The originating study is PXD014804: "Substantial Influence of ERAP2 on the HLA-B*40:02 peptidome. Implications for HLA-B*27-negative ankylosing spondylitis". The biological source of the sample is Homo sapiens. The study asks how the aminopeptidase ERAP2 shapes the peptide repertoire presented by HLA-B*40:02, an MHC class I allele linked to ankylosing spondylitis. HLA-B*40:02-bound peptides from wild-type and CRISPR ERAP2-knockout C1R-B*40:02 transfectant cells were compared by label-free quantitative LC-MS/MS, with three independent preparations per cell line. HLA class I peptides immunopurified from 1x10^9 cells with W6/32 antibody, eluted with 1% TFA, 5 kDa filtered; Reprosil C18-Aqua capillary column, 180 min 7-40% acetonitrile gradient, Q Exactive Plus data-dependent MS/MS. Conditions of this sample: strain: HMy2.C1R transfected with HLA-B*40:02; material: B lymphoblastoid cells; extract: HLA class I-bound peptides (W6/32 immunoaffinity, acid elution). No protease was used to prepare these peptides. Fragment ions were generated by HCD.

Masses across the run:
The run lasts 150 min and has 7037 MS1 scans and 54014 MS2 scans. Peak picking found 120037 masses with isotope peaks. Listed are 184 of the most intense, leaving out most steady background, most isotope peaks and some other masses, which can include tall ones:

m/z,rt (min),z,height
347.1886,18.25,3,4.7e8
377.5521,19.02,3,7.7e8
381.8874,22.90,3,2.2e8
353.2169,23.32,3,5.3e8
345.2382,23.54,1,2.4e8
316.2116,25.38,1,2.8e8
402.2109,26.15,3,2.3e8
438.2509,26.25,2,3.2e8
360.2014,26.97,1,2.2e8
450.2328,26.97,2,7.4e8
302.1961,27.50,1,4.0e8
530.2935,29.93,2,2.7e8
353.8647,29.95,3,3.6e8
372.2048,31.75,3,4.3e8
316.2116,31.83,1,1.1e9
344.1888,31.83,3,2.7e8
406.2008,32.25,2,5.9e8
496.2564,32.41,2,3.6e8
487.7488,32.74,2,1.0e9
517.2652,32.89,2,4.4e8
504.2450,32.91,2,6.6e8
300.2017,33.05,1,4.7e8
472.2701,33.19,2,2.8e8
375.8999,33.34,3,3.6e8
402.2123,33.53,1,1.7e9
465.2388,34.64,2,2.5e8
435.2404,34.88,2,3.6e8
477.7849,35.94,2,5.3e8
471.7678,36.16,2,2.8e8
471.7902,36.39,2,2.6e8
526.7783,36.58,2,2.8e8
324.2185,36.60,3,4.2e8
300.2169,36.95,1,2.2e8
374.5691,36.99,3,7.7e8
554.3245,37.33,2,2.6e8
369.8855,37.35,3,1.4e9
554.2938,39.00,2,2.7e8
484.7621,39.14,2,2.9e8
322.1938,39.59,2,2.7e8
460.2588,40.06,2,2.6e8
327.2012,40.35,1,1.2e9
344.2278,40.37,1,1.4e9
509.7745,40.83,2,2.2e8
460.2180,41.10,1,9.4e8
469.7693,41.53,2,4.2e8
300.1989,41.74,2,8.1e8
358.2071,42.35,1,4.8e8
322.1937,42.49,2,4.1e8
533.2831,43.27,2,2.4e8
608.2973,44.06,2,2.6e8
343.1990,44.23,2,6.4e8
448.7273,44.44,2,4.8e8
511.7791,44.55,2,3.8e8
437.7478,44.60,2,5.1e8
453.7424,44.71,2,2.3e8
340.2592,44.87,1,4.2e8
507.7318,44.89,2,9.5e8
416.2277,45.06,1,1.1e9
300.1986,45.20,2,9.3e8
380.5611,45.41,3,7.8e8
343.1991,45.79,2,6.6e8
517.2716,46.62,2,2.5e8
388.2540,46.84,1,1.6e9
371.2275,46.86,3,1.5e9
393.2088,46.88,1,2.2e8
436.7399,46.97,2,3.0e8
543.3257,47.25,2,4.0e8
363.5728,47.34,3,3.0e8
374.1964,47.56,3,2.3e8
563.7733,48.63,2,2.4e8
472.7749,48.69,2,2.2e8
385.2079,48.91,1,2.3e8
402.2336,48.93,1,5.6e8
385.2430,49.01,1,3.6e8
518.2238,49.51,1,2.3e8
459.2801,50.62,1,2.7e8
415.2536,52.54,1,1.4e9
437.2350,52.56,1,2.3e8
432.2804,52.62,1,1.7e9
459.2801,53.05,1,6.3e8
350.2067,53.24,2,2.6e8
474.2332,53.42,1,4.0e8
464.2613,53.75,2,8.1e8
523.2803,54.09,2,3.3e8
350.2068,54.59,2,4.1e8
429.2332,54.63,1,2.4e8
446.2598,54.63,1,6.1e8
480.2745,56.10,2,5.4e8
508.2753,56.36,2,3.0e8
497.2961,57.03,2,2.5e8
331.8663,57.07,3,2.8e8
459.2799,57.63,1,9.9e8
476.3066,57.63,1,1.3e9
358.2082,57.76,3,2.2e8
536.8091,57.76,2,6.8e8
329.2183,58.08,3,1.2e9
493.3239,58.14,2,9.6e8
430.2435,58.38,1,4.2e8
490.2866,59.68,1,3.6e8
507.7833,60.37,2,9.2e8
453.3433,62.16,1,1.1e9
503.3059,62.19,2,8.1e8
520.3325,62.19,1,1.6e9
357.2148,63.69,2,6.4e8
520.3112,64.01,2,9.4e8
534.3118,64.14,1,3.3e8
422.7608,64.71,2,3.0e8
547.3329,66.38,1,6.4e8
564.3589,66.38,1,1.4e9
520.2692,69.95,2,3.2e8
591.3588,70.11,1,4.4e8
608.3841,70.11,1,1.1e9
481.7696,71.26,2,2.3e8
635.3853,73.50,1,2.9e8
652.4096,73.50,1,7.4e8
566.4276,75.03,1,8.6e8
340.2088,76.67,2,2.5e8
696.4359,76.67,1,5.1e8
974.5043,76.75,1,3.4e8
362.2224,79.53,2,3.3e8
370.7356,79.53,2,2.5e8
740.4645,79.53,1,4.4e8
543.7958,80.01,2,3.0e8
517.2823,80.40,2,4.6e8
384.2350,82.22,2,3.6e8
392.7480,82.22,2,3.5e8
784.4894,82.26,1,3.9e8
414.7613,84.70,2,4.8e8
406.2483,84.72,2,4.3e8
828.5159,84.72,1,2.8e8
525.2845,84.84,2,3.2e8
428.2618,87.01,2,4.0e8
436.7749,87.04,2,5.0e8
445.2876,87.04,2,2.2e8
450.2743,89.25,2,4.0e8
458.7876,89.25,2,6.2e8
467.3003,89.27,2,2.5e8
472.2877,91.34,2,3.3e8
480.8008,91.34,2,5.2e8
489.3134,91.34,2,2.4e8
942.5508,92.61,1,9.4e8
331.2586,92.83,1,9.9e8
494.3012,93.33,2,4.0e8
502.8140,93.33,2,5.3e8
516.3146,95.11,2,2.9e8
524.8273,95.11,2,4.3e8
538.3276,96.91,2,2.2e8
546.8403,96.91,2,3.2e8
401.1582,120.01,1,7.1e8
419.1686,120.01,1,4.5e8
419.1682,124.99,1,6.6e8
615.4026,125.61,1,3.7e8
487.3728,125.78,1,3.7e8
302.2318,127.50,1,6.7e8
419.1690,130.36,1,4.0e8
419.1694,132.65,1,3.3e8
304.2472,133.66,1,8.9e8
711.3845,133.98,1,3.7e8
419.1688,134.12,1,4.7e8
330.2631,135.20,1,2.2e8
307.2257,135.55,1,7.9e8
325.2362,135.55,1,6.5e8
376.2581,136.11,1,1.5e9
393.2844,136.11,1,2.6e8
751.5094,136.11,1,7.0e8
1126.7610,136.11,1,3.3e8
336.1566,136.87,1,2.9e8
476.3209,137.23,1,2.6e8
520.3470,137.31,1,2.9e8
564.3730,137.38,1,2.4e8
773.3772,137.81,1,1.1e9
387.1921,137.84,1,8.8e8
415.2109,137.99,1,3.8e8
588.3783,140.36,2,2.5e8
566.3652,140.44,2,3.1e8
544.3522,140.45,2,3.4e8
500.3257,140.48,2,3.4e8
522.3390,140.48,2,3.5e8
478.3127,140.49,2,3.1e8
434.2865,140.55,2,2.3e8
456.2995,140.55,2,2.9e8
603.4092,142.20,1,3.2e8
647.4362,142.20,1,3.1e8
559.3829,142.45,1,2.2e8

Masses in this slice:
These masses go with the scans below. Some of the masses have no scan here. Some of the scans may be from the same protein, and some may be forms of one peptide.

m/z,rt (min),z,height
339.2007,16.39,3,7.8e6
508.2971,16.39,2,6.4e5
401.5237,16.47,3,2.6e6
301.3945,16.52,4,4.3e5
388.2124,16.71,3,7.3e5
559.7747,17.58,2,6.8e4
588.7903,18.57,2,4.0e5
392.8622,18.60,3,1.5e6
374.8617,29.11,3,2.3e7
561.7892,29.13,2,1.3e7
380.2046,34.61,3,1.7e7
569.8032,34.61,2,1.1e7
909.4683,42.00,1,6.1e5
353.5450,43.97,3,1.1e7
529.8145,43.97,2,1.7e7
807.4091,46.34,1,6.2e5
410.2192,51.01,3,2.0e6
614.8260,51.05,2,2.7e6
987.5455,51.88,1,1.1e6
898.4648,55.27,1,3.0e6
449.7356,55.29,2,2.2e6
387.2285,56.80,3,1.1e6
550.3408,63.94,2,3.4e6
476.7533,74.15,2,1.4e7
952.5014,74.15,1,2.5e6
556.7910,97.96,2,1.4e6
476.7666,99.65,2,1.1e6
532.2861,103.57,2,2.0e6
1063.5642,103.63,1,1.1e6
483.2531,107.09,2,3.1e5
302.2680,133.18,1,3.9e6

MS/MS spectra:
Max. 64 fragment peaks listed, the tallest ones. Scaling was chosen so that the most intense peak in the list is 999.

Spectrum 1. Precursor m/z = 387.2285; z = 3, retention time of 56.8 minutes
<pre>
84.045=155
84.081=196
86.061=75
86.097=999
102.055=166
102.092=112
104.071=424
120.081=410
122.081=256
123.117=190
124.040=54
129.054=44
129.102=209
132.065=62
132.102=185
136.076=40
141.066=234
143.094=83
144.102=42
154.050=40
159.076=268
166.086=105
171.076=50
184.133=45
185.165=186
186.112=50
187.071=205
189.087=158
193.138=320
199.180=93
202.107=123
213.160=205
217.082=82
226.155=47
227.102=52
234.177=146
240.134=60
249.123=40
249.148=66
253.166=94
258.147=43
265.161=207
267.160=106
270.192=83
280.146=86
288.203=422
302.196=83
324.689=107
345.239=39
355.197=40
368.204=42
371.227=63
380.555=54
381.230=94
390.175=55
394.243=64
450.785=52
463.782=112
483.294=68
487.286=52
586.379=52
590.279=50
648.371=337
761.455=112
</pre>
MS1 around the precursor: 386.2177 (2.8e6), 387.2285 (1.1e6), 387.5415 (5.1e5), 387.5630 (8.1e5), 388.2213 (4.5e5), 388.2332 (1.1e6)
Proposed peptide: GEVIIPKEKF, 0.90
From: N-acetyllactosaminide beta-1,3-N-acetylglucosaminyltransferase 2 (B3GNT2, Q9NY97)
Peak labels: {"86.097": "imm. L/I", "120.081": "imm. F", "648.371": "y5", "159.076": "a2", "187.071": "b2", "84.081": "imm. K-NH3", "102.055": "imm. E", "84.045": "imm. E-H2O", "761.455": "y6", "324.689": "y5^2", "267.160": "y4-H2O^2", "166.086": "y1", "381.230": "y6^2", "483.294": "internal PKEK", "258.147": "a3", "355.197": "internal PKE"}

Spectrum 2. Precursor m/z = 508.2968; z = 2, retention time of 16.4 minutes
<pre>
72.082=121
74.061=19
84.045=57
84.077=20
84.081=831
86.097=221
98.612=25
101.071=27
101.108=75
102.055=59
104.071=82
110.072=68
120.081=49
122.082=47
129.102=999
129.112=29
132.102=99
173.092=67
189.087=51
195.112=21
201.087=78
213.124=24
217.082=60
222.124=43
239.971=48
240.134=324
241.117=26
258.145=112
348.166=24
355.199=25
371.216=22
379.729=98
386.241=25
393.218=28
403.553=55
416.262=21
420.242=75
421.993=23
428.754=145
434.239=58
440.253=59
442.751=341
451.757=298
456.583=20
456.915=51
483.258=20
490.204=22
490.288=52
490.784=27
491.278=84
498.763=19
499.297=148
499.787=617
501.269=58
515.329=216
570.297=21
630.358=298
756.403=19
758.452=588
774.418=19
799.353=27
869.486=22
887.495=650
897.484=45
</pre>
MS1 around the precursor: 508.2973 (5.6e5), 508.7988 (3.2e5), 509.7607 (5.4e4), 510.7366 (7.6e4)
Proposed peptide: KEKDVQRL, 0.55 or KEKDRQVL, 0.45
From: Serine/threonine-protein kinase 17A (STK17A, Q9UEE5), if the peptide is right
Peak labels for the first candidate: {"84.081": "imm. K-NH3", "887.495": "y7", "499.787": "parent-NH3^2", "758.452": "y6", "442.751": "b7^2", "240.134": "b2-H2O", "630.358": "y5", "86.097": "imm. L/I", "515.329": "y4", "499.297": "parent-H2O^2", "72.082": "imm. V", "258.145": "b2", "132.102": "y1", "379.729": "y6^2", "101.108": "a1", "102.055": "imm. E", "501.269": "b4", "434.239": "b7-NH3^2", "84.045": "imm. E-H2O", "129.112": "imm. R", "101.071": "imm. Q", "241.117": "b2-NH3", "386.241": "b3", "869.486": "y7-H2O", "371.216": "y6-NH3^2", "416.262": "y3", "483.258": "b4-H2O"}

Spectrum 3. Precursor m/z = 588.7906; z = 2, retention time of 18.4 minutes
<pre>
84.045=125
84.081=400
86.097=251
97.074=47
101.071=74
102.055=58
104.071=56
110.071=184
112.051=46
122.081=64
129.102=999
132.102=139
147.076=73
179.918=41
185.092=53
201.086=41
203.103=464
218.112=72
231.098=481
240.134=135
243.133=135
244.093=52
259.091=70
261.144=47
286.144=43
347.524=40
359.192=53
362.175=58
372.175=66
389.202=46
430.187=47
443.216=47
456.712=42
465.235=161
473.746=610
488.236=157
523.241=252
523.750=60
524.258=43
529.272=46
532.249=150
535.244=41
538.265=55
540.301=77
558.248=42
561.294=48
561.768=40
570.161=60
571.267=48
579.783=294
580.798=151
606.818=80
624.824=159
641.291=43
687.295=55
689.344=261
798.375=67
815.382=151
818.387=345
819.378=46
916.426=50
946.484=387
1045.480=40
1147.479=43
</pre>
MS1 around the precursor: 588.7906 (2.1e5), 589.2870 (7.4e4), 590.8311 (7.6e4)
Proposed peptide: TEKEGKDQEL, 0.99
From: Nuclear mitotic apparatus protein 1 (NUMA1, Q14980)
Peak labels: {"473.746": "y8^2", "231.098": "b2", "203.103": "a2", "84.081": "imm. K-NH3", "946.484": "y8", "818.387": "y7", "579.783": "parent-H2O^2", "689.344": "y6", "523.241": "b9^2", "86.097": "imm. L/I", "465.235": "y8-NH3^2", "488.236": "b4", "132.102": "y1", "243.133": "y2-H2O", "84.045": "imm. E-H2O", "101.071": "imm. Q", "372.175": "y3-NH3", "102.055": "imm. E", "538.265": "y9^2", "359.192": "b3", "244.093": "internal DQ", "916.426": "b8", "261.144": "y2", "389.202": "y3", "1045.480": "b9"}

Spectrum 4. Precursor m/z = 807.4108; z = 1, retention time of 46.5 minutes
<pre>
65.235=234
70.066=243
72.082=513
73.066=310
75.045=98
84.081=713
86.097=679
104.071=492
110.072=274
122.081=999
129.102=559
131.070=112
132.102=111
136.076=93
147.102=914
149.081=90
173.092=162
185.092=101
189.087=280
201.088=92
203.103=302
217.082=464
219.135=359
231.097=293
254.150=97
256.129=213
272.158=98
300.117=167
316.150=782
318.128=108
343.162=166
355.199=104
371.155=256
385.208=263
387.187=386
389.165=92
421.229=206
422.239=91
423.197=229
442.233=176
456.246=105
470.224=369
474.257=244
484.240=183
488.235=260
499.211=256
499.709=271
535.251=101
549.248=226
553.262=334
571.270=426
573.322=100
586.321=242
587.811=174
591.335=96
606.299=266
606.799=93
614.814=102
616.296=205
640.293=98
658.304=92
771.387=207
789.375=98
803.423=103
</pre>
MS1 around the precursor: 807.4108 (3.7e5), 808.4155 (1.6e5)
Proposed peptide: SEVATTSL, 0.99
From: E3 SUMO-protein ligase PIAS3 (PIAS3, Q9Y6X2)
Peak labels: {"316.150": "b3", "86.097": "imm. L/I", "72.082": "imm. V", "217.082": "b2", "571.270": "b6-H2O", "387.187": "b4", "470.224": "b5-H2O", "219.135": "y2", "189.087": "a2", "488.235": "b5", "474.257": "y5-H2O", "421.229": "y4", "132.102": "y1", "573.322": "y6-H2O", "272.158": "internal VAT", "254.150": "internal VAT-H2O", "591.335": "y6", "658.304": "b7-H2O"}

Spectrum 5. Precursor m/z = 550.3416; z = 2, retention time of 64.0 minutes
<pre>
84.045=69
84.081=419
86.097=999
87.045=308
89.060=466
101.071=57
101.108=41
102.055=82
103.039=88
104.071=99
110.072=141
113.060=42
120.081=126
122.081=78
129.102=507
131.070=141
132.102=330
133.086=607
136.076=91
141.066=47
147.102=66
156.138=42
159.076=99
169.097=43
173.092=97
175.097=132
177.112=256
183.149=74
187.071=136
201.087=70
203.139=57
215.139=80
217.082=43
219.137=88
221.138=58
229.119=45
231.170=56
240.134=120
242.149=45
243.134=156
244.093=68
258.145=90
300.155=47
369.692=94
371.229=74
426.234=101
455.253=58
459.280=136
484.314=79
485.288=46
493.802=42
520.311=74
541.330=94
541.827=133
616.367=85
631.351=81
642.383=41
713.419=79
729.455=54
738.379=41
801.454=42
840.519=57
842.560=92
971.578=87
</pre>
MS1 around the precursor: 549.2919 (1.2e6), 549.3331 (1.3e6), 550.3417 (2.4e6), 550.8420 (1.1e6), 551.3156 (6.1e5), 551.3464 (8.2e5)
Proposed peptide: KEIDLLKQL, 0.95
From: Serine/threonine-protein kinase Nek7 (NEK7, Q8TDX7)
Peak labels: {"86.097": "imm. L/I", "84.081": "imm. K-NH3", "132.102": "y1", "243.134": "y2-NH3", "541.827": "parent-NH3^2", "240.134": "b2-H2O", "541.330": "parent-H2O^2", "258.145": "b2", "971.578": "y8", "102.055": "imm. E", "484.314": "y4-NH3", "371.229": "b3", "84.045": "imm. E-H2O", "840.519": "b7", "101.071": "imm. Q", "729.455": "y6", "242.149": "y2-H2O", "101.108": "a1"}

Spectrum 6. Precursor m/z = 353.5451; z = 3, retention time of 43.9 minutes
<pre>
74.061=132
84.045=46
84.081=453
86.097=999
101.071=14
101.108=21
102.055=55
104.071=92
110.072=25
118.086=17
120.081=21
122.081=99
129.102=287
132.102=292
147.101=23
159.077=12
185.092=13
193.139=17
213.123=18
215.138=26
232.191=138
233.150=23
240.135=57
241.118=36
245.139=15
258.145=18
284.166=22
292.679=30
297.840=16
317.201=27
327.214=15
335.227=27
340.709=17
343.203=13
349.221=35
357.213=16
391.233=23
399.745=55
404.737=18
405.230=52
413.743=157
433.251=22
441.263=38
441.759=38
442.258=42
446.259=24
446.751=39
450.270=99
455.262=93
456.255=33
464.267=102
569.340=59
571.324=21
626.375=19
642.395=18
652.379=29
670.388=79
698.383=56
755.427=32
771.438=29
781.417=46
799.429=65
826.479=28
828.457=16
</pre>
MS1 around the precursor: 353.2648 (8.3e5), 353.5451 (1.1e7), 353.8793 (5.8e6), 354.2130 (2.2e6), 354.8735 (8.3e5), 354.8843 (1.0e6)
Proposed peptide: KEVARLETL, 0.99
From: Nuclear mitotic apparatus protein 1 (NUMA1, Q14980)
Peak labels: {"86.097": "imm. L/I", "84.081": "imm. K-NH3", "132.102": "y1", "413.743": "b7^2", "74.061": "imm. T", "464.267": "b8^2", "455.262": "b8-H2O^2", "240.135": "b2-H2O", "102.055": "imm. E", "405.230": "b7-NH3^2", "84.045": "imm. E-H2O", "241.118": "b2-NH3", "349.221": "b6^2", "456.255": "internal EVAR", "292.679": "b5^2", "826.479": "b7", "215.138": "y2-H2O", "233.150": "y2", "284.166": "b5-NH3^2", "101.108": "a1", "404.737": "b7-H2O^2", "258.145": "b2", "340.709": "b6-NH3^2", "357.213": "b3", "327.214": "internal VAR"}

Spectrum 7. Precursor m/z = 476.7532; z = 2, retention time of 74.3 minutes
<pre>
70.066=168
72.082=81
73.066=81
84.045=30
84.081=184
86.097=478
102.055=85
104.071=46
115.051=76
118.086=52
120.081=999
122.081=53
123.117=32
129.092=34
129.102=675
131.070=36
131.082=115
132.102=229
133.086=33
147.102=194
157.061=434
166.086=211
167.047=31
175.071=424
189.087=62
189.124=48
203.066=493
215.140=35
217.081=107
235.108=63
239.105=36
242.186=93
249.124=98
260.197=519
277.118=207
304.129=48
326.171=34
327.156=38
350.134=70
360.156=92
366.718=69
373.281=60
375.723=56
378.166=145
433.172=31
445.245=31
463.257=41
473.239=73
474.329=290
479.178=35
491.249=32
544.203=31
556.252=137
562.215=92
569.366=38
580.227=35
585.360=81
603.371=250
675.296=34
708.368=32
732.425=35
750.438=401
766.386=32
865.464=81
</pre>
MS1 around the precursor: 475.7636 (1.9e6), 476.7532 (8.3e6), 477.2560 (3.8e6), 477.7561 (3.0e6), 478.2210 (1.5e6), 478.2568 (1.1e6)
Proposed peptide: SDFETIKL, 0.99
From: Microtubule-associated serine/threonine-protein kinase 3 (MAST3, O60307) (or a close relative)
Peak labels: {"120.081": "imm. F", "260.197": "y2", "203.066": "b2", "86.097": "imm. L/I", "175.071": "a2", "750.438": "y6", "474.329": "y4", "603.371": "y5", "132.102": "y1", "277.118": "internal FE", "84.081": "imm. K-NH3", "378.166": "internal FET", "249.124": "internal FE-CO", "242.186": "y2-H2O", "360.156": "internal FET-H2O", "562.215": "b5-H2O", "102.055": "imm. E", "585.360": "y5-H2O", "865.464": "y7", "350.134": "b3", "366.718": "y6-H2O^2", "373.281": "y3", "375.723": "y6^2", "580.227": "b5", "479.178": "b4", "215.140": "internal TI", "732.425": "y6-H2O", "675.296": "b6-H2O", "491.249": "internal FETI", "84.045": "imm. E-H2O"}

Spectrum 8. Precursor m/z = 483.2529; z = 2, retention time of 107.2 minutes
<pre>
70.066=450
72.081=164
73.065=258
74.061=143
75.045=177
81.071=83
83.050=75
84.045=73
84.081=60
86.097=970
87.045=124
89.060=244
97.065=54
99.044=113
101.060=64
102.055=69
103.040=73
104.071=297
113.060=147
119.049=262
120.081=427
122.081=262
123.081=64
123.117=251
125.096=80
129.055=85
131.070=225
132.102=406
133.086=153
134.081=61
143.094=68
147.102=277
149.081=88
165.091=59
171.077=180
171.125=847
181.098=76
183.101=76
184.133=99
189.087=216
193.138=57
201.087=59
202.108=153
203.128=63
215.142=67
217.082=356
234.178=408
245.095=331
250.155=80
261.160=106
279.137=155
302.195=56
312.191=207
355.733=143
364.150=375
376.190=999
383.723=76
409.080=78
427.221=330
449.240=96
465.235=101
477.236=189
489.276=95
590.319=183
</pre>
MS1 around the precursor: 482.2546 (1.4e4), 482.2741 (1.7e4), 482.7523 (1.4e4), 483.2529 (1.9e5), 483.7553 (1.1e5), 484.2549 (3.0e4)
Proposed peptide: TDFLLPM(+15.99)L, 0.50 or TDFLIPM(+15.99)L, 0.50
From: SRSF protein kinase 1 (SRPK1, Q96SB4) (or a close relative)
Peak labels for the first candidate: {"376.190": "y3", "86.097": "imm. L/I", "70.066": "imm. P", "120.081": "imm. F", "132.102": "y1", "364.150": "b3", "217.082": "b2", "189.087": "a2", "312.191": "y3-CH4SO", "477.236": "b4", "590.319": "b5", "279.137": "y2", "74.061": "a1", "449.240": "a4", "489.276": "y4"}

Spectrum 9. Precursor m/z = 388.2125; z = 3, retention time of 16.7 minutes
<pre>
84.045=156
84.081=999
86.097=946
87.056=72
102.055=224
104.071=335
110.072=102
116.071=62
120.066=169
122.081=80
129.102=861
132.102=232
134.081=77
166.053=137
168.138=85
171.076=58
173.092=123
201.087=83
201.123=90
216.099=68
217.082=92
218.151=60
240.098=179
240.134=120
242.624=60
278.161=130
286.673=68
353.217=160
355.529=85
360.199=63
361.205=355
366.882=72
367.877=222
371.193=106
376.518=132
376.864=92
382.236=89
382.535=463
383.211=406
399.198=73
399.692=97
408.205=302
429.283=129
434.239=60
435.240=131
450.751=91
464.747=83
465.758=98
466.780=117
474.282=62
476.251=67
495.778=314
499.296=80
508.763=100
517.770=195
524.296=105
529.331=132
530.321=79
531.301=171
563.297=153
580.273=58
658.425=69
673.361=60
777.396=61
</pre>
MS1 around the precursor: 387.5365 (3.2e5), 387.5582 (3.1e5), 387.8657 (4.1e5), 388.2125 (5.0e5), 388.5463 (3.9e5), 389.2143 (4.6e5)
Proposed peptide: KEKDVQRLM(+15.99), 0.99
From: Serine/threonine-protein kinase 17A (STK17A, Q9UEE5)
Peak labels: {"84.081": "imm. K-NH3", "86.097": "imm. L/I", "382.535": "parent-NH3^3", "102.055": "imm. E", "517.770": "y8^2", "84.045": "imm. E-H2O", "563.297": "y4", "166.053": "y1", "435.240": "y3", "240.134": "b2-H2O", "508.763": "y8-H2O^2", "499.296": "b8^2", "366.882": "parent-CH4SO^3", "777.396": "y6", "242.624": "b4-NH3^2", "434.239": "b7-NH3^2"}

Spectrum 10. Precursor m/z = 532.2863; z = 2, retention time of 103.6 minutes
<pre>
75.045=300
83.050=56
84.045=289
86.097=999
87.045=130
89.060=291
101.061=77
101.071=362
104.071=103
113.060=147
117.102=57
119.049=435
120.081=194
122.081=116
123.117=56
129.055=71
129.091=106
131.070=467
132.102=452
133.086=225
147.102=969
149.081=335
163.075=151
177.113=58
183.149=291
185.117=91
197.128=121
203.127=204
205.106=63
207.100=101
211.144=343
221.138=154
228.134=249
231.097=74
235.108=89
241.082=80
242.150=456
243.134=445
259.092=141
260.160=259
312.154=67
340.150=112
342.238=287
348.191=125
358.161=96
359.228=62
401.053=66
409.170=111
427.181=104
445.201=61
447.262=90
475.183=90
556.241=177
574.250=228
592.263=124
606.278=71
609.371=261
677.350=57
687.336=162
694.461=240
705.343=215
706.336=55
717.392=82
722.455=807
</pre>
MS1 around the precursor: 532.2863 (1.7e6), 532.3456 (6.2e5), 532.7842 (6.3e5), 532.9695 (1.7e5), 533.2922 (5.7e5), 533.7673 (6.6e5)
Proposed peptide: EEVSFIVQL, 0.99
From: Microtubule-associated serine/threonine-protein kinase 3 (MAST3, O60307)
Peak labels: {"86.097": "imm. L/I", "242.150": "y2-H2O", "132.102": "y1", "243.134": "y2-NH3", "101.071": "imm. Q", "84.045": "imm. E-H2O", "260.160": "y2", "574.250": "b5-H2O", "705.343": "b6", "120.081": "imm. F", "687.336": "b6-H2O", "259.092": "b2", "348.191": "internal SFI", "592.263": "b5", "340.150": "b3-H2O", "427.181": "b4-H2O", "358.161": "b3", "447.262": "internal VSFI", "241.082": "b2-H2O", "231.097": "a2", "359.228": "y3", "677.350": "a6"}

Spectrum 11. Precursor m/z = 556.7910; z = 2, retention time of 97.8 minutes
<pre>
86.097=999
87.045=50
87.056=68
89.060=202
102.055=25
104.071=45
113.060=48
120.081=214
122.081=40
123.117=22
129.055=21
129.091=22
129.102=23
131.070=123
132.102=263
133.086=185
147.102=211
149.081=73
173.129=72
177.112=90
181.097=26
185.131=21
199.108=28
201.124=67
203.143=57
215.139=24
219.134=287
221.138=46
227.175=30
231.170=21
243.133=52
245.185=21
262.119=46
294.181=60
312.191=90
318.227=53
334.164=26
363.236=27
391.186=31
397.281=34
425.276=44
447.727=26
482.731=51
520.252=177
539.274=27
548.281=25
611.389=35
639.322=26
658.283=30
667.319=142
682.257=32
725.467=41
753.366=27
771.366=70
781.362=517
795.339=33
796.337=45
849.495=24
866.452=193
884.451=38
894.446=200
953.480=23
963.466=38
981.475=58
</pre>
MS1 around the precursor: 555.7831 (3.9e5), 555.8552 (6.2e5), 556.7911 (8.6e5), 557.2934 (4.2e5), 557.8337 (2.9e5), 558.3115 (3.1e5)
Proposed peptide: RDTFFNLSL, 0.90
From: N-acetyllactosaminide beta-1,3-N-acetylglucosaminyltransferase 2 (B3GNT2, Q9NY97)
Peak labels: {"86.097": "imm. L/I", "781.362": "b6", "219.134": "y2", "132.102": "y1", "120.081": "imm. F", "894.446": "b7", "866.452": "a7", "520.252": "b4", "667.319": "b5", "87.056": "imm. N", "201.124": "y2-H2O", "981.475": "b8", "482.731": "b8-NH3^2", "262.119": "internal FN", "963.466": "b8-H2O", "391.186": "b6^2", "753.366": "a6", "447.727": "b7^2", "334.164": "b5^2", "639.322": "a5", "548.281": "parent-NH3^2", "953.480": "a8"}

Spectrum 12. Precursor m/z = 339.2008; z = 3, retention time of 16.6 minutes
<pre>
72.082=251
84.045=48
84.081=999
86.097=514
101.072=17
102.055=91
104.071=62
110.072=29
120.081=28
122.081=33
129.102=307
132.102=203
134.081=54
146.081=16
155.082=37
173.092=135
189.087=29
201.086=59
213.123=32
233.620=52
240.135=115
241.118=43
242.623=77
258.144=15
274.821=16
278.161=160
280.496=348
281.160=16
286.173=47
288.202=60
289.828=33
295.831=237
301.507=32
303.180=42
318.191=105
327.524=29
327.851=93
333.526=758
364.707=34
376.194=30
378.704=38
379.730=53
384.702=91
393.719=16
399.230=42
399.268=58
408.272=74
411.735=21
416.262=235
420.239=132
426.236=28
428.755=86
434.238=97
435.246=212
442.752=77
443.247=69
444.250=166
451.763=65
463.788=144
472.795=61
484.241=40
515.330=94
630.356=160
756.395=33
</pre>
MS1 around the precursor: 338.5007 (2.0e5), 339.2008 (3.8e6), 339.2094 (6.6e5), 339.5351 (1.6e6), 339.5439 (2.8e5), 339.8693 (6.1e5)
Against scan 9, the neutral mass is about 147.04 Da lighter. Moved by the same mass, divided by the ion's charge: scan 9's y3 to 288.202 (y2 here), y4 to 416.262 (y3 here), y6 to 630.356 (y5 here), y8^2 to 444.250 (y7^2 here).
Proposed peptide: KEKDVQRL, 0.99
From: Serine/threonine-protein kinase 17A (STK17A, Q9UEE5)
Peak labels: {"84.081": "imm. K-NH3", "333.526": "parent-NH3^3", "86.097": "imm. L/I", "72.082": "imm. V", "416.262": "y3", "435.246": "y7-H2O^2", "132.102": "y1", "444.250": "y7^2", "630.356": "y5", "240.135": "b2-H2O", "434.238": "b7-NH3^2", "515.330": "y4", "102.055": "imm. E", "442.752": "b7^2", "242.623": "b4-NH3^2", "288.202": "y2", "379.730": "y6^2", "84.045": "imm. E-H2O", "241.118": "b2-NH3", "484.241": "b4-NH3", "101.072": "imm. Q", "258.144": "b2"}

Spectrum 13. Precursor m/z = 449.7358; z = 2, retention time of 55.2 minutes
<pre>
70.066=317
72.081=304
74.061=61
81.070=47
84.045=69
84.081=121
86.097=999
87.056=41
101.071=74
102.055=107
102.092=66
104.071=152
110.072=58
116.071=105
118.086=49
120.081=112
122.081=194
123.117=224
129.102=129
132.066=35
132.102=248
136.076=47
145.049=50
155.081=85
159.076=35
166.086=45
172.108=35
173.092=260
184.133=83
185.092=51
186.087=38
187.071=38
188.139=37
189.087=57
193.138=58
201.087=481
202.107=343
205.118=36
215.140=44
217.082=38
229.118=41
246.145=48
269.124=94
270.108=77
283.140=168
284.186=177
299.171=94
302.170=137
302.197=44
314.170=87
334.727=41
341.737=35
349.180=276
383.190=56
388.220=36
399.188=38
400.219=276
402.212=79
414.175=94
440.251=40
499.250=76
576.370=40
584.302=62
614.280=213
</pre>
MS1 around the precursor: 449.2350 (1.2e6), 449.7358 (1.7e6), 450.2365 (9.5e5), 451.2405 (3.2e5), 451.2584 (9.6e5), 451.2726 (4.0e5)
Proposed peptide: AELGQPGNL, 0.99
From: Cytochrome c oxidase subunit 1 (MT-CO1, P00395)
Peak labels: {"86.097": "imm. L/I", "201.087": "b2", "70.066": "imm. P", "400.219": "y4", "173.092": "a2", "132.102": "y1", "283.140": "internal GQP", "102.055": "imm. E", "299.171": "internal LGQ", "269.124": "internal PGN", "314.170": "b3", "499.250": "b5", "101.071": "imm. Q", "84.045": "imm. E-H2O", "383.190": "y4-NH3", "246.145": "y2", "87.056": "imm. N", "229.118": "y2-NH3"}

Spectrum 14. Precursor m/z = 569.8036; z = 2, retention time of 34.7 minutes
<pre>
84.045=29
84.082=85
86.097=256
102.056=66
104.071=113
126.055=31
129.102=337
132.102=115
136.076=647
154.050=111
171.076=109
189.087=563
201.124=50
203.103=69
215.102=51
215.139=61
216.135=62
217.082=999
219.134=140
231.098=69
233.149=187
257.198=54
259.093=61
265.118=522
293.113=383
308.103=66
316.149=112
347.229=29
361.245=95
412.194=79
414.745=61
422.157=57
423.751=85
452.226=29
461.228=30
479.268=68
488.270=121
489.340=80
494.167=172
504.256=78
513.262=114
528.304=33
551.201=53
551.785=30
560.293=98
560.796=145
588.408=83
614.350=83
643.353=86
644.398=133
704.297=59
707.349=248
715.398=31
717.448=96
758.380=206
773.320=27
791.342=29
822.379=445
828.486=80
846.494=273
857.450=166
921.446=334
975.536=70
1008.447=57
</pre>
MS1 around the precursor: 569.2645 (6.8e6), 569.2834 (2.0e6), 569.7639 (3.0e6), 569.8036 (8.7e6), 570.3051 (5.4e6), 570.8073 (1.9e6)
Proposed peptide: YEEEVKKTL, 0.99
From: Ethylmalonyl-CoA decarboxylase (ECHDC1, Q9NTX5)
Peak labels: {"136.076": "imm. Y", "265.118": "a2", "293.113": "b2", "846.494": "y7", "86.097": "imm. L/I", "233.149": "y2", "560.796": "parent-H2O^2", "488.270": "y8^2", "132.102": "y1", "717.448": "y6", "361.245": "y3", "84.082": "imm. K-NH3", "423.751": "y7^2", "588.408": "y5", "489.340": "y4", "828.486": "y7-H2O", "504.256": "b8^2", "975.536": "y8", "479.268": "y8-H2O^2", "102.056": "imm. E", "215.139": "y2-H2O", "414.745": "y7-H2O^2", "422.157": "b3", "551.201": "b4", "84.045": "imm. E-H2O"}
Looks chimeric with: SEVDGNRM(+15.99)TL (2+, m/z 569.26): b2 217.082, b3 316.149, y6 707.349, y7 822.379, y8 921.446

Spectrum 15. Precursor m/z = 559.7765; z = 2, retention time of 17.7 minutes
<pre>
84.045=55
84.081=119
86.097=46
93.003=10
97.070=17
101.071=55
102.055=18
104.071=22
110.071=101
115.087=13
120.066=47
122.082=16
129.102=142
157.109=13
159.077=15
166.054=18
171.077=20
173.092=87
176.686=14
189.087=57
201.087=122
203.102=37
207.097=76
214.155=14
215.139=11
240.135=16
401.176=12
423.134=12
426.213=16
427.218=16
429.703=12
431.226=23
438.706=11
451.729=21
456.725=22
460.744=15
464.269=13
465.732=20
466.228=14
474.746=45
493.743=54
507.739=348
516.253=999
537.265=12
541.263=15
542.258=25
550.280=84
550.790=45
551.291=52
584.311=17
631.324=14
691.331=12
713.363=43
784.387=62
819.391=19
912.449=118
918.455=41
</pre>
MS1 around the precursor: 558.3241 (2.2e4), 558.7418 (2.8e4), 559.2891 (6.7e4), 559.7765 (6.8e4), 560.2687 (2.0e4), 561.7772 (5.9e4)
Proposed peptide: AEVQREAQST, 0.99
From: Nuclear mitotic apparatus protein 1 (NUMA1, Q14980)
Peak labels: {"201.087": "b2", "912.449": "b8", "173.092": "a2", "207.097": "y2", "784.387": "b7", "189.087": "y2-H2O", "84.045": "imm. E-H2O", "101.071": "imm. Q", "120.066": "y1", "713.363": "b6", "918.455": "y8", "456.725": "b8^2", "819.391": "y7", "102.055": "y1-H2O", "584.311": "b5", "691.331": "y6"}

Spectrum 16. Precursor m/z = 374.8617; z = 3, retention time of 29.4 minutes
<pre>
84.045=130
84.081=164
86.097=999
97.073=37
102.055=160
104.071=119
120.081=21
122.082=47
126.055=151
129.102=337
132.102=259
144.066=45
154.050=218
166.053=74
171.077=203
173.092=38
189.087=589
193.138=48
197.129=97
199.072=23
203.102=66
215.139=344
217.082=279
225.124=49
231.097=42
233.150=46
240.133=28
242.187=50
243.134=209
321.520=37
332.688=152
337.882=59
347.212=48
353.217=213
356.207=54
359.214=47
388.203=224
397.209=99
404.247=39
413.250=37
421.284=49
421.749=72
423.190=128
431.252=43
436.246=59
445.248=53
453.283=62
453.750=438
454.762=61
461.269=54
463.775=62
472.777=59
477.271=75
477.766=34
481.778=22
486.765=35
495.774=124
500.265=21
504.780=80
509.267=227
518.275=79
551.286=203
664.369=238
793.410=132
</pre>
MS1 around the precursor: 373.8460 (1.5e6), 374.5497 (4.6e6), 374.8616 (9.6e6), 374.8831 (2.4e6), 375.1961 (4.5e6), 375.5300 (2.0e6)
Proposed peptide: SEELIKKEM(+15.99), 0.95
From: Cell division cycle 5-like protein (CDC5L, Q99459)
Peak labels: {"86.097": "imm. L/I", "189.087": "a2", "453.750": "y7^2", "215.139": "internal EL-CO", "217.082": "b2", "664.369": "y5", "509.267": "y8-H2O^2", "243.134": "internal EL", "551.286": "y4", "84.081": "imm. K-NH3", "102.055": "imm. E", "332.688": "y5^2", "84.045": "imm. E-H2O", "423.190": "y3", "518.275": "y8^2", "166.053": "y1", "421.749": "y7-CH4SO^2", "242.187": "internal IK", "225.124": "internal EL-H2O", "231.097": "y2-CH4SO", "199.072": "b2-H2O"}

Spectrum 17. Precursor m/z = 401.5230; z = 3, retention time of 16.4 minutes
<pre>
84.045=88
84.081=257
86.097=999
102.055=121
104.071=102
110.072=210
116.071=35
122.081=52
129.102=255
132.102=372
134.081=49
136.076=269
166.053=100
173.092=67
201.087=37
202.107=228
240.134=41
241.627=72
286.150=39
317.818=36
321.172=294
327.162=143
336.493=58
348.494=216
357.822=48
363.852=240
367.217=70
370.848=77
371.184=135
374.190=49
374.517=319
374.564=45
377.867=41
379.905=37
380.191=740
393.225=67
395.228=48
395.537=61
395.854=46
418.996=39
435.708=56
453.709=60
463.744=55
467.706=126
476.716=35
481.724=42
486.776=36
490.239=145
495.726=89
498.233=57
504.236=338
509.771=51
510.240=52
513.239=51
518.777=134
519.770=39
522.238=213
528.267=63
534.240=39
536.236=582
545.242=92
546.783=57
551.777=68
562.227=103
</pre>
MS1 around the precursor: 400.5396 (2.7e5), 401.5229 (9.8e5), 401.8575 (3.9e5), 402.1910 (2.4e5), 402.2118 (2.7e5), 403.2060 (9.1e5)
Proposed peptide: M(+15.99)ERESREHL, 0.99
From: Cell division cycle 5-like protein (CDC5L, Q99459)
Peak labels: {"86.097": "imm. L/I", "380.191": "y3-H2O", "536.236": "b8^2", "132.102": "y1", "321.172": "y5^2", "110.072": "imm. H", "467.706": "b7^2", "102.055": "imm. E", "562.227": "b4", "84.045": "imm. E-H2O", "528.267": "y8^2", "498.233": "b4-CH4SO", "463.744": "y7^2", "510.240": "internal SREH", "286.150": "internal ER"}

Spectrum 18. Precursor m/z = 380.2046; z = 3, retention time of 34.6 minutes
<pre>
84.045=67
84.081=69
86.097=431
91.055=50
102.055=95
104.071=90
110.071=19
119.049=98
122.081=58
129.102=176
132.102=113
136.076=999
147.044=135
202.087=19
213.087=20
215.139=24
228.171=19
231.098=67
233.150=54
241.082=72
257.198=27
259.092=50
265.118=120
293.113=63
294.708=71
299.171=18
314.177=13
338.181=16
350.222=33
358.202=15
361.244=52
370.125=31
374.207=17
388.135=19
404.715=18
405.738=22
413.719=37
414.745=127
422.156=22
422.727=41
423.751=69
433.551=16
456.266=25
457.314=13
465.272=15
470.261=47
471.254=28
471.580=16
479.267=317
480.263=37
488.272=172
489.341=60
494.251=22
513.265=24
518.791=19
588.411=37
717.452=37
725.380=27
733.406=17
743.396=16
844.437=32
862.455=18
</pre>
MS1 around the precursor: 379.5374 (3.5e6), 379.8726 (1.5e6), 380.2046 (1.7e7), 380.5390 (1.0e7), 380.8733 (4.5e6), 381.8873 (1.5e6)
The same neutral mass as scan 14, at another charge and at about the same time. Recurring here: that scan's y1, y2, y3, y4, y5, y6, y7^2 and y8^2.
Proposed peptide: YEEEVKKTL, 0.99
From: Ethylmalonyl-CoA decarboxylase (ECHDC1, Q9NTX5)
Peak labels: {"136.076": "imm. Y", "86.097": "imm. L/I", "479.267": "y8-H2O^2", "488.272": "y8^2", "414.745": "y7-H2O^2", "265.118": "a2", "132.102": "y1", "102.055": "imm. E", "241.082": "internal EE-H2O", "294.708": "y5^2", "84.081": "imm. K-NH3", "423.751": "y7^2", "231.098": "internal EE-CO", "84.045": "imm. E-H2O", "293.113": "b2", "489.341": "y4", "233.150": "y2", "361.244": "y3", "259.092": "internal EE", "588.411": "y5", "717.452": "y6", "350.222": "y6-H2O^2", "370.125": "internal EEE-H2O", "257.198": "internal KK", "215.139": "y2-H2O", "422.156": "b3", "228.171": "internal VK", "388.135": "internal EEE", "457.314": "internal VKKT"}

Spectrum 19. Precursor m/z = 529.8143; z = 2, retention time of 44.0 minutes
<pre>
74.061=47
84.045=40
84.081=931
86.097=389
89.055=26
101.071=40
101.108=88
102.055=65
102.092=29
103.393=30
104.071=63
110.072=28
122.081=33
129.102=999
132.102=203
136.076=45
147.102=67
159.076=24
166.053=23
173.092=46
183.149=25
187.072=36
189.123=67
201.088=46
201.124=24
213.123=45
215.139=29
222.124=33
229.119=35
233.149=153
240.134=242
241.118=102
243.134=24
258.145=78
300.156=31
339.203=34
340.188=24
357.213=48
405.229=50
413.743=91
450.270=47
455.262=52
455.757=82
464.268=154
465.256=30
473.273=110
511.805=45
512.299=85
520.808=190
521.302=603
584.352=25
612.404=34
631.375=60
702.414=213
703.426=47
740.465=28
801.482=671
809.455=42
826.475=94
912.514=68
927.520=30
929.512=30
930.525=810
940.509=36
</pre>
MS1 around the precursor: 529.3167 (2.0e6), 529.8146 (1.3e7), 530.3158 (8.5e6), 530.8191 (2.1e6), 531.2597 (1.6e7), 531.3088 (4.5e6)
The same neutral mass as scan 6, in a different charge state and at about the same time. Recurring here: scan 6's b2, b3, b7, b7^2, b8^2, y1 and y2.
Proposed peptide: KEVARLETL, 0.99
From: Nuclear mitotic apparatus protein 1 (NUMA1, Q14980)
Peak labels: {"84.081": "imm. K-NH3", "930.525": "y8", "801.482": "y7", "521.302": "parent-NH3^2", "86.097": "imm. L/I", "240.134": "b2-H2O", "702.414": "y6", "132.102": "y1", "520.808": "parent-H2O^2", "464.268": "b8^2", "233.149": "y2", "241.118": "b2-NH3", "826.475": "b7", "413.743": "b7^2", "101.108": "a1", "455.757": "b8-NH3^2", "258.145": "b2", "912.514": "y8-H2O", "102.055": "imm. E", "631.375": "y5", "455.262": "b8-H2O^2", "405.229": "b7-NH3^2", "357.213": "b3", "74.061": "imm. T", "809.455": "b7-NH3", "84.045": "imm. E-H2O", "229.119": "internal EV", "339.203": "b3-H2O", "300.156": "internal EVA", "927.520": "b8", "215.139": "y2-H2O", "584.352": "b5", "340.188": "b3-NH3", "243.134": "internal LE", "201.124": "internal EV-CO"}

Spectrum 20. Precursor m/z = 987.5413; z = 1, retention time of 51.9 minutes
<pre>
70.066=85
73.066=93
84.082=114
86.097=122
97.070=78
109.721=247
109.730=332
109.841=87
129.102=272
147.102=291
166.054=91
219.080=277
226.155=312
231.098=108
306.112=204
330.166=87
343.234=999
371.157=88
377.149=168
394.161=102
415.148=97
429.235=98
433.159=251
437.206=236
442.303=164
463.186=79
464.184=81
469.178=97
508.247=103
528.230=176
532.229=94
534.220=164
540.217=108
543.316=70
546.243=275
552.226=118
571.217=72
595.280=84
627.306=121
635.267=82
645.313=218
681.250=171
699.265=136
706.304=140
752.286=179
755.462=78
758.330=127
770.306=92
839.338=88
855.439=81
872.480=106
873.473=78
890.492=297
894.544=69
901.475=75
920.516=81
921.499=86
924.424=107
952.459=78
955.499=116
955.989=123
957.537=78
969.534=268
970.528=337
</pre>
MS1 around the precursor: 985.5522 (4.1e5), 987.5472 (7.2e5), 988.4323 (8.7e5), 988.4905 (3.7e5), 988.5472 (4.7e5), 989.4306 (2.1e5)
Proposed peptide: SESEIVPKV, 0.90
From: HBS1-like protein (HBS1L, Q9Y450)
Peak labels: {"343.234": "y3", "970.528": "parent-NH3", "546.243": "b5", "969.534": "parent-H2O", "433.159": "b4", "645.313": "b6", "528.230": "b5-H2O", "442.303": "y4", "86.097": "imm. L/I", "627.306": "b6-H2O", "84.082": "imm. K-NH3", "429.235": "internal SEIV", "415.148": "b4-H2O", "330.166": "internal SEI", "70.066": "imm. P"}
Looks chimeric with: TEYSAM(+15.99)ASL (1+, m/z 988.43): b2 231.098, b3 394.161, y4 437.206, y5 508.247, y6 595.280, b6 699.265, b7 770.306

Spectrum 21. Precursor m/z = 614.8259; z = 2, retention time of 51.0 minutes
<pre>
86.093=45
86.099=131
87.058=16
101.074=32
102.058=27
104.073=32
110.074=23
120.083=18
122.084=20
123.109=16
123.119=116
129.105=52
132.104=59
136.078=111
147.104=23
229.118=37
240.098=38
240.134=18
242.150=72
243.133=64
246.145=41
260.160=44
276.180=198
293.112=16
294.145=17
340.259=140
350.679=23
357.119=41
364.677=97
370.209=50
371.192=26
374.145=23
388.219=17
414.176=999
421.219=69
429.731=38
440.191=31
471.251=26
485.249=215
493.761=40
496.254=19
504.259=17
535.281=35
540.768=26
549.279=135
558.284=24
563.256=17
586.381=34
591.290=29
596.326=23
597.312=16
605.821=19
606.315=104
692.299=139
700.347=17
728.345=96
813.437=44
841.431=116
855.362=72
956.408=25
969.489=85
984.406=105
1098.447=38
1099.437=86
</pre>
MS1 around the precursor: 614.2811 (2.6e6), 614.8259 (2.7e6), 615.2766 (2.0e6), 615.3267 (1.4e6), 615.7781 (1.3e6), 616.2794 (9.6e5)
Proposed peptide: REFASHLQQL, 0.99
From: Nuclear mitotic apparatus protein 1 (NUMA1, Q14980)
Peak labels: {"485.249": "b8^2", "549.279": "b9^2", "841.431": "b7", "606.315": "parent-NH3^2", "364.677": "b6^2", "728.345": "b6", "969.489": "b8", "242.150": "y2-H2O", "421.219": "b7^2", "243.133": "y2-NH3", "132.104": "y1", "370.209": "y3-H2O", "813.437": "a7", "260.160": "y2", "591.290": "b5", "540.768": "b9-NH3^2", "371.192": "y3-NH3", "605.821": "parent-H2O^2", "388.219": "y3", "504.259": "b4"}
Looks chimeric with: REYNEYENI (2+, m/z 615.28): y2 246.145, b4 563.256, b5 692.299, b6 855.362, b7 984.406, b8 1098.447

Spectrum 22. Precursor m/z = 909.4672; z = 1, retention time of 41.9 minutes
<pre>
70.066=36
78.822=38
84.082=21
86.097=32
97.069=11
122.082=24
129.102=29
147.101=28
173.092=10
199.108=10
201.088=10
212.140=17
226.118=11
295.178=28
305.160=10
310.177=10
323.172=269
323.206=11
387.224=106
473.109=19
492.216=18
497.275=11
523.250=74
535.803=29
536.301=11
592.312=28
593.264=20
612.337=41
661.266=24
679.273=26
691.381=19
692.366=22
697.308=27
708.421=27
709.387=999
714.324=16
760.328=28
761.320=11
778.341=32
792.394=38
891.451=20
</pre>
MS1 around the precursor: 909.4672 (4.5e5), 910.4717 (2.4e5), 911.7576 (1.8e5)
Proposed peptide: AEPPQPTAV, 0.99
From: Microtubule-associated protein 4 (MAP4, P27816)
Peak labels: {"709.387": "y7", "323.172": "internal PPQ", "387.224": "y4", "523.250": "b5", "612.337": "y6", "792.394": "b8", "70.066": "imm. P", "592.312": "internal PPQPTA", "692.366": "y7-NH3", "891.451": "parent-H2O", "691.381": "y7-H2O", "226.118": "internal PQ", "497.275": "y5-H2O", "199.108": "internal PT", "173.092": "a2", "201.088": "b2"}

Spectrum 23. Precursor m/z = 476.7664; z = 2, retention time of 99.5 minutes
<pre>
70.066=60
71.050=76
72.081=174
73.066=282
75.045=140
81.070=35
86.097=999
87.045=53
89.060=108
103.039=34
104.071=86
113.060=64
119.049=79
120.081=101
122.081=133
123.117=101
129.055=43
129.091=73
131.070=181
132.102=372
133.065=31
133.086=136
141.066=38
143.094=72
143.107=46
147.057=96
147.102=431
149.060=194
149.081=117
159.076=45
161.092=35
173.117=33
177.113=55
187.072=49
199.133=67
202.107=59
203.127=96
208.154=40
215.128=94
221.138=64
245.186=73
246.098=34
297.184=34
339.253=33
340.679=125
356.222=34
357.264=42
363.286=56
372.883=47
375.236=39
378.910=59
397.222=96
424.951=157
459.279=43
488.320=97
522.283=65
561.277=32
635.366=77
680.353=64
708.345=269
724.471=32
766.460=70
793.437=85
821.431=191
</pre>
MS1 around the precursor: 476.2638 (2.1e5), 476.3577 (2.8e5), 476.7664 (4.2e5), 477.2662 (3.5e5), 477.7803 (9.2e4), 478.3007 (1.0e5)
Proposed peptide: ADFRAFLL, 0.95
From: Signal-induced proliferation-associated protein 1 (SIPA1, Q96FS4)
Peak labels: {"86.097": "imm. L/I", "132.102": "y1", "708.345": "b6", "821.431": "b7", "120.081": "imm. F", "793.437": "a7", "245.186": "y2", "766.460": "y6", "522.283": "internal FRAF", "680.353": "a6", "187.072": "b2", "159.076": "a2", "561.277": "b5"}

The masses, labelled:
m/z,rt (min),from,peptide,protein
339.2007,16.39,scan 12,KEKDVQRL,STK17A
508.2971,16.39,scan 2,KEKDVQRL (uncertain),"STK17A, if the peptide is right"
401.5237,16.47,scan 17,M(+15.99)ERESREHL,CDC5L
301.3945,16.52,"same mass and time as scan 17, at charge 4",M(+15.99)ERESREHL,CDC5L
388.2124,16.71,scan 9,KEKDVQRLM(+15.99),STK17A
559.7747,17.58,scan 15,AEVQREAQST,NUMA1
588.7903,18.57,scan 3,TEKEGKDQEL,NUMA1
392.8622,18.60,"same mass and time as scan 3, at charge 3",TEKEGKDQEL,NUMA1
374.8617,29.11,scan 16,SEELIKKEM(+15.99),CDC5L
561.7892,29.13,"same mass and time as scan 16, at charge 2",SEELIKKEM(+15.99),CDC5L
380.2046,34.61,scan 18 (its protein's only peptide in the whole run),YEEEVKKTL,ECHDC1 (rests on one peptide)
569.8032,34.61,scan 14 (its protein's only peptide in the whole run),YEEEVKKTL,ECHDC1 (rests on one peptide)
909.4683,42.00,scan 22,AEPPQPTAV,MAP4
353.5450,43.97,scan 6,KEVARLETL,NUMA1
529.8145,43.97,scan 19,KEVARLETL,NUMA1
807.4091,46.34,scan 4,SEVATTSL,PIAS3
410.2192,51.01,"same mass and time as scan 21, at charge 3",REFASHLQQL,NUMA1
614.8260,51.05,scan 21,REFASHLQQL,NUMA1
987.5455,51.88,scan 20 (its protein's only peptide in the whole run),SESEIVPKV,HBS1L (rests on one peptide)
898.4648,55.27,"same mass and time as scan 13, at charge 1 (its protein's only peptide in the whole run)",AELGQPGNL,MT-CO1 (rests on one peptide)
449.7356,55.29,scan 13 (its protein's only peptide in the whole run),AELGQPGNL,MT-CO1 (rests on one peptide)
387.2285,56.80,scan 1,GEVIIPKEKF,B3GNT2
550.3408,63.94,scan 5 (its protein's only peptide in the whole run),KEIDLLKQL,NEK7 (rests on one peptide)
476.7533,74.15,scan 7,SDFETIKL,MAST3 (or a close relative)
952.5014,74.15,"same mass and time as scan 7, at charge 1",SDFETIKL,MAST3 (or a close relative)
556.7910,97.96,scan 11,RDTFFNLSL,B3GNT2
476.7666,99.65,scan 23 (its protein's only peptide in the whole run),ADFRAFLL,SIPA1 (rests on one peptide)
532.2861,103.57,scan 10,EEVSFIVQL,MAST3
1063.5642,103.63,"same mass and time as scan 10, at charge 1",EEVSFIVQL,MAST3
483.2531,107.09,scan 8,TDFLLPM(+15.99)L (I or L uncertain),SRPK1 (or a close relative)
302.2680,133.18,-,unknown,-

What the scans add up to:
- Scans 1 and 11: 2 peptides of N-acetyllactosaminide beta-1,3-N-acetylglucosaminyltransferase 2 (B3GNT2, Q9NY97). These scans cover residues 39-48 and 214-222 of its 397 residues.
- Scans 3, 6, 15, 19 and 21: 4 peptides of Nuclear mitotic apparatus protein 1 (NUMA1, Q14980). These scans cover residues 328-337, 914-922, 1057-1066 and 1492-1501 of its 2115 residues.
- Scans 7 and 10: 2 peptides of Microtubule-associated serine/threonine-protein kinase 3 (MAST3, O60307). These scans cover residues 260-268 and 365-372 of its 1309 residues. 1 of the peptides could also come from a close relative.
- Scans 9 and 12: 2 peptides of Serine/threonine-protein kinase 17A (STK17A, Q9UEE5). These scans cover residues 159-167 of its 414 residues. Scan 2 may belong here too.
- Scans 16 and 17: 2 peptides of Cell division cycle 5-like protein (CDC5L, Q99459). These scans cover residues 468-476 and 571-579 of its 802 residues.